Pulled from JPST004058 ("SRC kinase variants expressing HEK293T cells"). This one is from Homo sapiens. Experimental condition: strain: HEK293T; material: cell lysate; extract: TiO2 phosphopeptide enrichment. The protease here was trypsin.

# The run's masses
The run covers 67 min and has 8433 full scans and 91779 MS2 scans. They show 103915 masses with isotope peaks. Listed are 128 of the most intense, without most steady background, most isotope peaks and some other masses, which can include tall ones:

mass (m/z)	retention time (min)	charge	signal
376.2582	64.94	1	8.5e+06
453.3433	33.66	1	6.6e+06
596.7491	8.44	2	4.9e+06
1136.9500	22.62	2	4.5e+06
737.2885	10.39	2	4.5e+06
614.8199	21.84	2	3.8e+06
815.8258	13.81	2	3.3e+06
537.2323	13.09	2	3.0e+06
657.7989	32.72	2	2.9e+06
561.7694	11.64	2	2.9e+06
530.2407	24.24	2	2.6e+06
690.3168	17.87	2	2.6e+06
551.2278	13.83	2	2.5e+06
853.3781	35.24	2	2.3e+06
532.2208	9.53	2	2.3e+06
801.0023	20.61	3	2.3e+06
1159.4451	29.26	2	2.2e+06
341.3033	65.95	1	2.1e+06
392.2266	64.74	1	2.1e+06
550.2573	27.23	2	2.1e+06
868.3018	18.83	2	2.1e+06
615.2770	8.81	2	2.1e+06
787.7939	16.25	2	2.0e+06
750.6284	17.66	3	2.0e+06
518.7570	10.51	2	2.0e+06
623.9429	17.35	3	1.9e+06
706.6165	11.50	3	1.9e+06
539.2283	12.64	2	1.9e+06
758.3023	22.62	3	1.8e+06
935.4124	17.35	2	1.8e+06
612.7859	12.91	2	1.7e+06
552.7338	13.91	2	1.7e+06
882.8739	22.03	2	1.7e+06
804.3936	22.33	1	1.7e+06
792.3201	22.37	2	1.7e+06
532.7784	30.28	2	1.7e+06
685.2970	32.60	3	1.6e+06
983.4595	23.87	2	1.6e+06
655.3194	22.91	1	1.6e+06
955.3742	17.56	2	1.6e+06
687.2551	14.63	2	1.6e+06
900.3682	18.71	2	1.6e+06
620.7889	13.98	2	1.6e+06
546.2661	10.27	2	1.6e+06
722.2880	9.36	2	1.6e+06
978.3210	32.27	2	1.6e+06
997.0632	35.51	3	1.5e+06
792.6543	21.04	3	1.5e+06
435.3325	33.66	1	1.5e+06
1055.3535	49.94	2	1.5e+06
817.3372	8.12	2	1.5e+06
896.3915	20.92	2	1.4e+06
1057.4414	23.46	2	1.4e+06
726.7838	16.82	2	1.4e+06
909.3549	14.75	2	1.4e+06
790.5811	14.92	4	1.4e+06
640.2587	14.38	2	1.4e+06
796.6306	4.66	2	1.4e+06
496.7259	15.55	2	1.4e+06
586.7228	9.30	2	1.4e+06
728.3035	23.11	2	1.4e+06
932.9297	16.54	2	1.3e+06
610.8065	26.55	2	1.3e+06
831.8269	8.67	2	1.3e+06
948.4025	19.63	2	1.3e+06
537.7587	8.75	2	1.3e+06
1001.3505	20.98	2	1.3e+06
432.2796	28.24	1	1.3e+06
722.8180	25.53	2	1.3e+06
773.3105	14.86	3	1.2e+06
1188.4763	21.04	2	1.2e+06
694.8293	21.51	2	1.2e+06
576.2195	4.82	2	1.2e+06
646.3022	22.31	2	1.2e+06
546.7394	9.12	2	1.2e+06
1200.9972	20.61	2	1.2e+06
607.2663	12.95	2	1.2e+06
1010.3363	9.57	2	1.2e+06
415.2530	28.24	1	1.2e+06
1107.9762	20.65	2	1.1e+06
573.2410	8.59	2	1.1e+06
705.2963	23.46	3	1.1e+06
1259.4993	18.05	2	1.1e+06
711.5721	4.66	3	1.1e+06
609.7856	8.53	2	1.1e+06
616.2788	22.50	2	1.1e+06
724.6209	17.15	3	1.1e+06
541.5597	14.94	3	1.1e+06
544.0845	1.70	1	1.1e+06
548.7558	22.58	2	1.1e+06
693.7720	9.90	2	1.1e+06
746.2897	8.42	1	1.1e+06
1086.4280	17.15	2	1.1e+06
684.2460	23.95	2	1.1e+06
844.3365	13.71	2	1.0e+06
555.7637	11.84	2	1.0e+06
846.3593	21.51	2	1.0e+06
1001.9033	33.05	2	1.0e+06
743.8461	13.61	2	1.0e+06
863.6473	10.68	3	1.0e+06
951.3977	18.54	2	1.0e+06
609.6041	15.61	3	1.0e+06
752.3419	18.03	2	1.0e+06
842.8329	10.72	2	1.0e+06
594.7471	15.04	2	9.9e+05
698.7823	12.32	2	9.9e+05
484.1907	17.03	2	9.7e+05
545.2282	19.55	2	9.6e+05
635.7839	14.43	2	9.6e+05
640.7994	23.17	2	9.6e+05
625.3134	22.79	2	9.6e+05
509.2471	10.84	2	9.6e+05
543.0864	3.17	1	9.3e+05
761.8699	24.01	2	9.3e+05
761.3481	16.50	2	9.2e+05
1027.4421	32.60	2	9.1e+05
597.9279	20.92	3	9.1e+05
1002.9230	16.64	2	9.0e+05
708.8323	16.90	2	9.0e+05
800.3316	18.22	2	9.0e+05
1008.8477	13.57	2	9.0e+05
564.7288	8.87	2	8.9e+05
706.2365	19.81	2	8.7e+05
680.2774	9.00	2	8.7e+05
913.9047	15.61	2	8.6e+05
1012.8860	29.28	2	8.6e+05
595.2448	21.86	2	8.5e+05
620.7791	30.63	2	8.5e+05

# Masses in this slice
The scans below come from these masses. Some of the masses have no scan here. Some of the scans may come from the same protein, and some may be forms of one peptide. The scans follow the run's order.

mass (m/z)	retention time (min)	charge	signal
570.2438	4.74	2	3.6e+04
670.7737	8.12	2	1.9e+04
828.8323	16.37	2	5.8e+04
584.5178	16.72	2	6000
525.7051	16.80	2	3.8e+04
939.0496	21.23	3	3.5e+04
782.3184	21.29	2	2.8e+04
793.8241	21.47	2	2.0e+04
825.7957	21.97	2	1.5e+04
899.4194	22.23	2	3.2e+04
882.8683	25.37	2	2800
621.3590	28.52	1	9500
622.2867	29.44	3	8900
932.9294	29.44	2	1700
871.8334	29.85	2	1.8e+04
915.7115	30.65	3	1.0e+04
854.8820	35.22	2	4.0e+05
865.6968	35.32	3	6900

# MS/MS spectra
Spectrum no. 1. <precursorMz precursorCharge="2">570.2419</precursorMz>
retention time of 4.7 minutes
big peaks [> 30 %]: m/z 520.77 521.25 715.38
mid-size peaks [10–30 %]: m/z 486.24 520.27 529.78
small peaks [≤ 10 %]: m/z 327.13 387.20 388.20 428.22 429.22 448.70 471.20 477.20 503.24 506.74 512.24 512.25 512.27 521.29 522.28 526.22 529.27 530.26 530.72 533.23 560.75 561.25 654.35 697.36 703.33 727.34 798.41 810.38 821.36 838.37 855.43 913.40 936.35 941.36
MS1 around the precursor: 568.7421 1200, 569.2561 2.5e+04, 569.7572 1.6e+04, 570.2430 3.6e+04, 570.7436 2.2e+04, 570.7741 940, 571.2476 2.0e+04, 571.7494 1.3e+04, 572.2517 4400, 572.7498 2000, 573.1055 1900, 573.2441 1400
Suggested sequence: GEGT(ph)PREEGK
Probability: 90%
From: Zinc finger CCCH domain-containing protein 18 (ZC3H18, Q86VM9)
Interpreted peaks: {"327.13": "b4-H3PO4", "428.22": "y8-H3PO4^2", "448.70": "y7^2", "477.20": "y8^2", "512.25": "int(PREE)", "521.25": "parent-H3PO4^2", "561.25": "parent-H2O^2", "697.36": "y6-H2O", "715.38": "y6", "798.41": "y7-H3PO4", "838.37": "b8-H3PO4", "855.43": "y8-H3PO4", "936.35": "b8"}

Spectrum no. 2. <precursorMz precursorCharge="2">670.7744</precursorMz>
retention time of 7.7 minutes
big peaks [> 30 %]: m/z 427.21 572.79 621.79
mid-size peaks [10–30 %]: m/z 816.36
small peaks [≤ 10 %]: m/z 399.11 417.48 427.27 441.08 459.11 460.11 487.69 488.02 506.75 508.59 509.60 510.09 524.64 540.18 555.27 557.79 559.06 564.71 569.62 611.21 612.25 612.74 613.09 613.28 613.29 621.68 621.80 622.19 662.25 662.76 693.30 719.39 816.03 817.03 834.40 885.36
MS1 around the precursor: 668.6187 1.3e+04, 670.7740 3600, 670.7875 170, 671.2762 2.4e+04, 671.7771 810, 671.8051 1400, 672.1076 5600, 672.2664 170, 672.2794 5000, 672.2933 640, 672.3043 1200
Suggested sequence: RNSS(ph)PPPS(ph)PNK
Probability: 50%
Not ruled out: RNS(ph)SPPPS(ph)PNK (10%)
Positional isomers that this scan does not fully resolve.
From: Plasma membrane calcium-transporting ATPase 1 (ATP2B1, P20020), if the peptide is right
Interpreted peaks for the leading candidate: {"427.21": "b4-H3PO4", "621.79": "parent-H3PO4^2", "662.25": "parent-NH3^2", "662.76": "parent-NH3^2 iso1", "816.36": "y7", "885.36": "b8-H3PO4"}

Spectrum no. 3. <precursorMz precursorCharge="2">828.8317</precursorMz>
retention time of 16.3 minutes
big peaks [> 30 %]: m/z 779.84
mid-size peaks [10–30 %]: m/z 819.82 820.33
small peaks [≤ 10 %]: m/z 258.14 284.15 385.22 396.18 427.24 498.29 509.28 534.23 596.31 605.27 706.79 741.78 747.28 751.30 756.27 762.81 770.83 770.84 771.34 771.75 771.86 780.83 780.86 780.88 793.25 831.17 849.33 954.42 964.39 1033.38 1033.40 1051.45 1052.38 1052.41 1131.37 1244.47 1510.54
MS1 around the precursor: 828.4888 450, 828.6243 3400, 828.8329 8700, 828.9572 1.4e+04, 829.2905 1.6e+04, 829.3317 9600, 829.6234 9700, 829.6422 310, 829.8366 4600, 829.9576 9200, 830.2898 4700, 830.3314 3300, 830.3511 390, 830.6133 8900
Suggested sequence: EPEKEIS(ph)DDEEEK
Probability: 60%
From: Putative heat shock protein HSP 90-beta 4 (HSP90AB4P, Q58FF6), if the peptide is right
Interpreted peaks: {"258.14": "y2-H2O", "534.23": "y4", "706.79": "b12-H3PO4^2", "747.28": "y6-NH3", "779.84": "parent-H3PO4^2", "819.82": "parent-H2O^2", "820.33": "parent-NH3^2", "1510.54": "b12"}

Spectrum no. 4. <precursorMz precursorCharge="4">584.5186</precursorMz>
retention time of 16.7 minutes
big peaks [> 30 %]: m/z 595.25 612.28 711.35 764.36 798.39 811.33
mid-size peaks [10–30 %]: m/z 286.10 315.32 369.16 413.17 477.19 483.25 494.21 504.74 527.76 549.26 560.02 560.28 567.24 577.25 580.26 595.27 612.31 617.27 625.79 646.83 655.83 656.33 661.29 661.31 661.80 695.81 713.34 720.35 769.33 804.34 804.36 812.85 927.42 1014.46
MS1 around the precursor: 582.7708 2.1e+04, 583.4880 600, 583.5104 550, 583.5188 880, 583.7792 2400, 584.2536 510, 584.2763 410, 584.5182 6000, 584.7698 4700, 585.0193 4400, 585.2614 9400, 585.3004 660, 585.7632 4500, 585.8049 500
Suggested sequence: RNS(ph)RTEEPTVASESVENGHR
Probability: 60%
Not ruled out: RNSRT(ph)EEPTVASESVENGHR (30%)
Positional isomers that this scan does not fully resolve.
From: Nuclear receptor coactivator 6 (NCOA6, Q14686)
Interpreted peaks for the leading candidate: {"477.19": "b7^2", "483.25": "y4", "560.02": "parent-H3PO4^4", "560.28": "parent-H3PO4^4 iso1", "567.24": "b9-H2O^2", "580.26": "parent-NH3^4", "595.25": "y5-NH3", "612.28": "y5", "612.31": "b11-H3PO4^2", "617.27": "b10-NH3^2", "625.79": "b10^2", "655.83": "b12-H3PO4^2", "656.33": "b12-H3PO4^2 iso1", "661.29": "b11^2", "661.80": "b11^2 iso1", "695.81": "b12-H2O^2", "711.35": "y6", "720.35": "b13-H3PO4^2", "769.33": "b13^2", "798.39": "y7", "804.34": "b14-NH3^2", "812.85": "b14^2", "927.42": "y8", "1014.46": "y9"}

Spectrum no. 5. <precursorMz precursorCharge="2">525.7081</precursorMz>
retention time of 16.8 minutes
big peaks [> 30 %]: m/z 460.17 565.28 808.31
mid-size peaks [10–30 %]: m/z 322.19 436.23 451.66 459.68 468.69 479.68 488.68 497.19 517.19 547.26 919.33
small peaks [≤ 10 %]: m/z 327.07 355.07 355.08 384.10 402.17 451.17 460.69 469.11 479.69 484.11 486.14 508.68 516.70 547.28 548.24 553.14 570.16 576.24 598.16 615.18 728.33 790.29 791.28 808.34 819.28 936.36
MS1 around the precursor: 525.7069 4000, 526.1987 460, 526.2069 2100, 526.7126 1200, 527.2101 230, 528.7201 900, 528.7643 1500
Suggested sequence: GGQY(ph)ENFR
Probability: 99%
From: Zinc finger CCCH domain-containing protein 18 (ZC3H18, Q86VM9)
Interpreted peaks: {"322.19": "y2", "436.23": "y3", "459.68": "y6-H2O^2", "460.17": "y6-NH3^2", "468.69": "y6^2", "469.11": "b4-NH3", "486.14": "b4", "488.68": "y7-NH3^2", "497.19": "y7^2", "516.70": "parent-H2O^2", "517.19": "parent-NH3^2", "547.26": "y4-H2O", "548.24": "y4-NH3", "565.28": "y4", "598.16": "b5-NH3", "615.18": "b5", "790.29": "y5-H2O", "791.28": "y5-NH3", "808.31": "y5", "919.33": "y6-NH3", "936.36": "y6"}

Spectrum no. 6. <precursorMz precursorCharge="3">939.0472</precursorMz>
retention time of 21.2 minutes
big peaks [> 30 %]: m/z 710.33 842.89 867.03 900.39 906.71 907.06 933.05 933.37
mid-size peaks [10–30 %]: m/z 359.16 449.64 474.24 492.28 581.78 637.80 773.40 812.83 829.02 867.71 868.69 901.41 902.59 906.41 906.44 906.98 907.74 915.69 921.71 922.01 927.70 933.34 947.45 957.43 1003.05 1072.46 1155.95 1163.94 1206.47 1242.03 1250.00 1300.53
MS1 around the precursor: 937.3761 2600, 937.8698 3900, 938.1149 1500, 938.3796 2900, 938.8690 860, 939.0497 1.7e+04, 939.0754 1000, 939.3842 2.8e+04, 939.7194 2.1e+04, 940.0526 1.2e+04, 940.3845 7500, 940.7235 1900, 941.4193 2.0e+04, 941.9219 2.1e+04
Suggested sequence: S(ph)ETSTSDNTETYQENTSSSGHPTFK
Probability: 35%
Not ruled out: SETS(ph)TSDNTETYQENTSSSGHPTFK (20%); SETSTS(ph)DNTETYQENTSSSGHPTFK (10%); SETST(ph)SDNTETYQENTSSSGHPTFK (10%)
Positional isomers that this scan does not fully resolve.
From: E3 ubiquitin-protein ligase RNF138 (RNF138, Q8WVD3), if the peptide is right
Interpreted peaks for the leading candidate: {"474.24": "y9^2", "492.28": "y4", "581.78": "y11^2", "710.33": "y13^2", "773.40": "y7", "933.05": "parent-H2O^3", "933.37": "parent-NH3^3", "947.45": "y9", "957.43": "y17^2"}

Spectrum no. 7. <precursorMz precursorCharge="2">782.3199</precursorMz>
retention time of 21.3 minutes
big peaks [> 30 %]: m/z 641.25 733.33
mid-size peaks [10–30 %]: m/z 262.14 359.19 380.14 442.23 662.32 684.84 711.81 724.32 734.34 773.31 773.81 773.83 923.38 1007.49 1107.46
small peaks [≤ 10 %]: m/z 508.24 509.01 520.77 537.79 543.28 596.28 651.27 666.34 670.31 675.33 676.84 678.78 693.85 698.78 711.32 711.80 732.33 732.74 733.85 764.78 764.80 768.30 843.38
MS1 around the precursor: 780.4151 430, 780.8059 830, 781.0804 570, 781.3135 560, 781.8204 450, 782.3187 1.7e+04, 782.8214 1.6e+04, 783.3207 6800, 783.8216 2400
Suggested sequence: S(ph)GMNSPLRTT(ph)PDK
Probability: 60%
Not ruled out: SGMNS(ph)PLRTT(ph)PDK (25%); S(ph)GMNSPLRT(ph)TPDK (10%)
Positional isomers that this scan does not fully resolve.
From: Zinc finger protein 148 (ZNF148, Q9UQR1)
Interpreted peaks for the leading candidate: {"262.14": "y2", "359.19": "y3", "442.23": "y4-H3PO4", "543.28": "y5-H3PO4", "641.25": "y5", "670.31": "y11^2", "733.33": "parent-H3PO4^2", "773.31": "parent-H2O^2", "773.81": "parent-H2O^2 iso1", "923.38": "b8", "1007.49": "y8", "1107.46": "b10-H3PO4"}

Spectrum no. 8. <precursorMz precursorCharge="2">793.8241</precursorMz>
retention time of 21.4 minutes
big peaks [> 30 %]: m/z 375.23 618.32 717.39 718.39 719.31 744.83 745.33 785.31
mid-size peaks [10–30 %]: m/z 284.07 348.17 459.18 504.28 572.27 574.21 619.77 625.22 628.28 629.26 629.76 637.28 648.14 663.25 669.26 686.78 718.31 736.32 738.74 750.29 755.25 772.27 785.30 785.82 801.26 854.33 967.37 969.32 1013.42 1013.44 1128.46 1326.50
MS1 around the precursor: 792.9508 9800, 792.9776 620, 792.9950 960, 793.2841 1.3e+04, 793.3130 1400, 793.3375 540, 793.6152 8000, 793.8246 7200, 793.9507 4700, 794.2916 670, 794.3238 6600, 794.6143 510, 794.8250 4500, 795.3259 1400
Suggested sequence: SQDQDS(ph)EVNELSR
Probability: 99%
From: Zinc finger CCCH domain-containing protein 18 (ZC3H18, Q86VM9)
Interpreted peaks: {"375.23": "y3", "459.18": "b4", "504.28": "y4", "574.21": "b5", "618.32": "y5", "637.28": "y11-H3PO4^2", "717.39": "y6", "744.83": "parent-H3PO4^2", "745.33": "parent-H3PO4^2 iso1", "750.29": "y12^2", "772.27": "b7-H3PO4", "785.31": "parent-NH3^2", "969.32": "b8", "1013.44": "y8", "1128.46": "y9"}

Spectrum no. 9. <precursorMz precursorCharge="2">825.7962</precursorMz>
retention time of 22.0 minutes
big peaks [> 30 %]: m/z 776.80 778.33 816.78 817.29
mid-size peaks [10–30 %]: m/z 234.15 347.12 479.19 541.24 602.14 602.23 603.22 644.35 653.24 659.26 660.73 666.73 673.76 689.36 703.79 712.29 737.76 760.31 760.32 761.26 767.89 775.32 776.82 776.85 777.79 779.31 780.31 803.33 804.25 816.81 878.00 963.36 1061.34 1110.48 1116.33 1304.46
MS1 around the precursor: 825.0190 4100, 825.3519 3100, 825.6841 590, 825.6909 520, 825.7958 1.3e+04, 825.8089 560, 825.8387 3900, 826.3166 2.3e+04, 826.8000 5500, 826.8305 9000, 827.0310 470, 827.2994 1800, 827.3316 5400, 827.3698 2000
Suggested sequence: WC(cam)DKS(ph)DEDDWSK
Probability: 98%
From: ATP-dependent RNA helicase DDX3X (DDX3X, O00571)
Interpreted peaks: {"234.15": "y2", "347.12": "b2", "659.26": "b5-H3PO4", "776.80": "parent-H3PO4^2", "779.31": "y6", "816.78": "parent-H2O^2", "963.36": "y8-H3PO4", "1061.34": "y8", "1116.33": "b8", "1304.46": "y10"}

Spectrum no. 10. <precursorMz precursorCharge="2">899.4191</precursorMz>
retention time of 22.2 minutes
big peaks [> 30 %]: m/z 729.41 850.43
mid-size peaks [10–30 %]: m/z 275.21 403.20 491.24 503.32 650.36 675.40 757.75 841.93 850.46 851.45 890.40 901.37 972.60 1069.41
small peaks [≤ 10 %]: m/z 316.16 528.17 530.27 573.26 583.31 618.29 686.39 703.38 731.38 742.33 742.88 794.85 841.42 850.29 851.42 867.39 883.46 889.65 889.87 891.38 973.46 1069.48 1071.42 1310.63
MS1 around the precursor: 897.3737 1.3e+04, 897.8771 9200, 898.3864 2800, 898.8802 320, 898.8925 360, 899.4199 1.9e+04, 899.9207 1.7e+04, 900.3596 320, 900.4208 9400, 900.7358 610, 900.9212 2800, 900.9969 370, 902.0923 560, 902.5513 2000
Suggested sequence: NTVSQSIS(ph)GDPEIDKK
Probability: 40%
Not ruled out: NTVSQS(ph)ISGDPEIDKK (30%); NTVS(ph)QSISGDPEIDKK (20%)
Positional isomers that this scan does not fully resolve.
From: Eukaryotic translation initiation factor 2A (EIF2A, Q9BY44)
Interpreted peaks for the leading candidate: {"275.21": "y2", "503.32": "y4", "583.31": "int(PEIDK)", "729.41": "y6", "742.33": "y13^2", "742.88": "y14-H3PO4^2", "850.43": "parent-H3PO4^2", "883.46": "y8-H2O", "890.40": "parent-H2O^2", "1069.41": "b10", "1310.63": "b13-H3PO4"}

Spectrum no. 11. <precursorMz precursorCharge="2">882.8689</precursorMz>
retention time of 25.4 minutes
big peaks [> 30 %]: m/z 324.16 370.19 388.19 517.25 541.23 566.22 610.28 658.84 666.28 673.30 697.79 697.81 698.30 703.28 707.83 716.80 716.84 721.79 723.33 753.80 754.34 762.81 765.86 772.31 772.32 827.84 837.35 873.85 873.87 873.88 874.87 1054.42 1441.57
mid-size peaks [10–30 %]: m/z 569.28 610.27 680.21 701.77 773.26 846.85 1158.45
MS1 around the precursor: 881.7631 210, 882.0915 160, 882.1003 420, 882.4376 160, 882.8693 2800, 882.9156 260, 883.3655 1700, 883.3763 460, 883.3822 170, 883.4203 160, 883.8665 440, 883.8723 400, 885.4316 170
Suggested sequence: RAGMTSS(ph)PDATTGQTFG
Probability: 70%
Not ruled out: RAGMTS(ph)SPDATTGQTFG (5%)
Positional isomers that this scan does not fully resolve.
From: Zinc finger protein 148 (ZNF148, Q9UQR1), if the peptide is right
Interpreted peaks for the leading candidate: {"517.25": "b5", "610.28": "y6", "673.30": "b7-H3PO4", "762.81": "b15-H2O^2", "873.87": "parent-H2O^2", "1054.42": "b10", "1441.57": "b14"}

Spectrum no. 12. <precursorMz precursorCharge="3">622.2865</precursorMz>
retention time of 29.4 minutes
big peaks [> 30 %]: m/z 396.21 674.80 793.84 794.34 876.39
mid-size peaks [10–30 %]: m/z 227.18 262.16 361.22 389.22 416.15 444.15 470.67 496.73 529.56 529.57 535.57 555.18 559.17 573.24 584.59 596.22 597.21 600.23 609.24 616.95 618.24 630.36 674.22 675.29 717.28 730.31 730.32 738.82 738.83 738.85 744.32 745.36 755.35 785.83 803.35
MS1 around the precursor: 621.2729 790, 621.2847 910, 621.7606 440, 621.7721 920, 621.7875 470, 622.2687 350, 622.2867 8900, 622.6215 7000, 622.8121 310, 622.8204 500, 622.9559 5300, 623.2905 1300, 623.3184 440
Suggested sequence: LFQQIY(ph)SDGSDEVKR
Probability: 90%
From: Protein SGT1 homolog (SUGT1, Q9Y2Z0)
Interpreted peaks: {"361.22": "a3", "389.22": "b3", "496.73": "y9^2", "535.57": "y13^3", "584.59": "y14^3", "609.24": "y10-H2O^2", "618.24": "y10^2", "630.36": "b5", "674.80": "y11^2", "730.31": "y12-NH3^2", "738.82": "y12^2", "793.84": "y13-H2O^2", "794.34": "y13-NH3^2", "876.39": "y14^2"}

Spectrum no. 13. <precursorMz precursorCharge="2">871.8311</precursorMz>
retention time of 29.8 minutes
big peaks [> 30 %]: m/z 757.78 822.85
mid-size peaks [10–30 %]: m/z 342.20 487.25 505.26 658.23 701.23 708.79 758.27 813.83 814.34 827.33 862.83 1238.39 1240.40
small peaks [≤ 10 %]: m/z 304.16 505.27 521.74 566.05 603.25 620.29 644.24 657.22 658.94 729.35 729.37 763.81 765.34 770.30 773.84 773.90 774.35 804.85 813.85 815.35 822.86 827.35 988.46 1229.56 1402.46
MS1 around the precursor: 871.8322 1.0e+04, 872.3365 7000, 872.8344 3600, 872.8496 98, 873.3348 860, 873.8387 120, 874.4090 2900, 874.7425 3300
Suggested sequence: EVLYDS(ph)EGLS(ph)GEER
Probability: 99%
From: Splicing factor, arginine/serine-rich 19 (SCAF1, Q9H7N4)
Interpreted peaks: {"304.16": "y2", "342.20": "b3", "487.25": "b4-H2O", "505.26": "b4", "620.29": "b5", "657.22": "y5", "701.23": "y11^2", "708.79": "y12-H3PO4^2", "729.35": "y7-H3PO4", "757.78": "y12^2", "770.30": "y6", "822.85": "parent-H3PO4^2", "827.33": "y7", "862.83": "parent-H2O^2", "988.46": "b9-H3PO4", "1238.39": "y10"}

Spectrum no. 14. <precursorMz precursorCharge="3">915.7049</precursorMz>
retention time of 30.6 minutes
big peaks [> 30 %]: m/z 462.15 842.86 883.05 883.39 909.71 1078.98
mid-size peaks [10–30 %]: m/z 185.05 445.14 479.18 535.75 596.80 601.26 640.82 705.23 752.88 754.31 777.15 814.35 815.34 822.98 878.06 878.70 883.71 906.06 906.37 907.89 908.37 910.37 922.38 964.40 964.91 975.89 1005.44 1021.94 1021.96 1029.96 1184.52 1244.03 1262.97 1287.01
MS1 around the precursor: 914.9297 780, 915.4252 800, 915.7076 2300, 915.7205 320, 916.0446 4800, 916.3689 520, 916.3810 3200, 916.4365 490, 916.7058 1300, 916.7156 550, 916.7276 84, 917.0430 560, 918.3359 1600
Suggested sequence: DSGSDQDLDGAGVRAS(ph)DLEDEESAAR
Probability: 55%
Not ruled out: DSGSDQDLDGAGVRASDLEDEES(ph)AAR (5%)
Positional isomers that this scan does not fully resolve.
From: Zinc finger CCCH domain-containing protein 18 (ZC3H18, Q86VM9), if the peptide is right
Interpreted peaks for the leading candidate: {"462.15": "b5", "705.23": "b7", "814.35": "y14^2", "842.86": "y15^2", "883.05": "parent-H3PO4^3", "906.37": "y8", "909.71": "parent-H2O^3", "964.40": "y18^2", "975.89": "b19-H2O^2"}

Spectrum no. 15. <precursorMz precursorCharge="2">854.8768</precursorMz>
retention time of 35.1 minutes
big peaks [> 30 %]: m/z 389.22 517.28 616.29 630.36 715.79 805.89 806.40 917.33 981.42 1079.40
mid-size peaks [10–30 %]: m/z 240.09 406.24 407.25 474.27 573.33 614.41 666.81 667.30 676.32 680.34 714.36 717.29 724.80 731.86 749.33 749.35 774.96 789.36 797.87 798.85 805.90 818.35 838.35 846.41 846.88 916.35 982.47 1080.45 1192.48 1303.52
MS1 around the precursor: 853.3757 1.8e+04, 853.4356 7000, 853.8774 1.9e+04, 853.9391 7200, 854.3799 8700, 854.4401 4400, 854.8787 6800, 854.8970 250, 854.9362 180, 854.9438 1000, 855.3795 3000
Suggested sequence: LFQQIYS(ph)DGSDEVK
Probability: 60%
Not ruled out: LFQQIYSDGS(ph)DEVK (35%)
Positional isomers that this scan does not fully resolve.
From: Protein SGT1 homolog (SUGT1, Q9Y2Z0)
Interpreted peaks for the leading candidate: {"389.22": "b3", "517.28": "b4", "616.29": "y6-H2O", "630.36": "b5", "715.79": "y12-H2O^2", "724.80": "y12^2", "749.33": "y7", "749.35": "y13-H3PO4^2", "805.89": "parent-H3PO4^2", "818.35": "y8-H3PO4", "981.42": "y9-H3PO4", "1079.40": "y9", "1192.48": "y10", "1303.52": "y11-NH3"}

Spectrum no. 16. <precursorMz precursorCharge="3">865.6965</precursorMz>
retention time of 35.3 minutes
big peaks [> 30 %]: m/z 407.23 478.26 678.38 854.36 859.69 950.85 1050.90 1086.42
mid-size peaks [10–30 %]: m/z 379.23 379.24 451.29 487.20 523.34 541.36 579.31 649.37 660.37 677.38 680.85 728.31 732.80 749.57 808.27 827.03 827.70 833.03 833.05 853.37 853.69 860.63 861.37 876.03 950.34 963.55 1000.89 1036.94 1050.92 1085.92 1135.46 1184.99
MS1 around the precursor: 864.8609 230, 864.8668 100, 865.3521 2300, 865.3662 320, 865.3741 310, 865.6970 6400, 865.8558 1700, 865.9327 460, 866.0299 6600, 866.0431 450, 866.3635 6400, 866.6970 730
Suggested sequence: EPVVATVALTEARDSDS(ph)S(ph)DTDEK
Probability: 15%
Not ruled out: EPVVATVALTEARDS(ph)DS(ph)SDTDEK (15%); EPVVATVALTEARDS(ph)DSS(ph)DTDEK (10%)
Positional isomers that this scan does not fully resolve.
From: Ubiquitin carboxyl-terminal hydrolase 20 (USP20, Q9Y2K6), if the peptide is right
Interpreted peaks for the leading candidate: {"407.23": "b4-H2O", "478.26": "b5-H2O", "579.31": "b6-H2O", "660.37": "b13-H2O^2", "678.38": "b7-H2O", "833.03": "parent-H3PO4^3", "859.69": "parent-H2O^3", "950.34": "y16^2", "963.55": "b10-H2O", "1036.94": "y19-H3PO4^2", "1085.92": "y19^2", "1135.46": "y20^2", "1184.99": "y21^2"}

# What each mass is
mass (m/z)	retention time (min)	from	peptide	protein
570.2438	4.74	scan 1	GEGT(ph)PREEGK	ZC3H18
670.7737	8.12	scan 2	RNSS(ph)PPPS(ph)PNK (uncertain)	ATP2B1, if the peptide is right
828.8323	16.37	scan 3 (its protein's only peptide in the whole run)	EPEKEIS(ph)DDEEEK (uncertain)	HSP90AB4P, if the peptide is right (rests on one peptide)
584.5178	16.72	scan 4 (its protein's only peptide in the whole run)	RNS(ph)RTEEPTVASESVENGHR (site uncertain)	NCOA6 (rests on one peptide)
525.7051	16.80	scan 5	GGQY(ph)ENFR	ZC3H18
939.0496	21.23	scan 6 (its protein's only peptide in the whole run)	S(ph)ETSTSDNTETYQENTSSSGHPTFK (only a guess)	RNF138, if the peptide is right (rests on one peptide)
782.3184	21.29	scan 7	S(ph)GMNSPLRTT(ph)PDK (site uncertain)	ZNF148
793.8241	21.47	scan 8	SQDQDS(ph)EVNELSR	ZC3H18
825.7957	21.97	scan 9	WC(cam)DKS(ph)DEDDWSK	DDX3X
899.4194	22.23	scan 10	NTVSQSIS(ph)GDPEIDKK (site uncertain)	EIF2A
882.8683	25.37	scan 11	RAGMTSS(ph)PDATTGQTFG (uncertain)	ZNF148, if the peptide is right
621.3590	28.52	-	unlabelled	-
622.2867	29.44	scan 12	LFQQIY(ph)SDGSDEVKR	SUGT1
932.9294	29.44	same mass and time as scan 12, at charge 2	LFQQIY(ph)SDGSDEVKR	SUGT1
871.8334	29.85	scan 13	EVLYDS(ph)EGLS(ph)GEER	SCAF1
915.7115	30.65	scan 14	DSGSDQDLDGAGVRAS(ph)DLEDEESAAR (uncertain)	ZC3H18, if the peptide is right
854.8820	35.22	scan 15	LFQQIYS(ph)DGSDEVK (site uncertain)	SUGT1
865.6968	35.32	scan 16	EPVVATVALTEARDSDS(ph)S(ph)DTDEK (only a guess)	USP20, if the peptide is right

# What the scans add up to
- Scans 1, 5 and 8: 3 peptides of Zinc finger CCCH domain-containing protein 18 (ZC3H18, Q86VM9). These scans cover residues 78-90, 159-168 and 382-389 of its 953 residues. Scan 14 may belong here too.
- Scans 12 and 15: 2 peptides of Protein SGT1 homolog (SUGT1, Q9Y2Z0). These scans cover residues 312-326 of its 365 residues.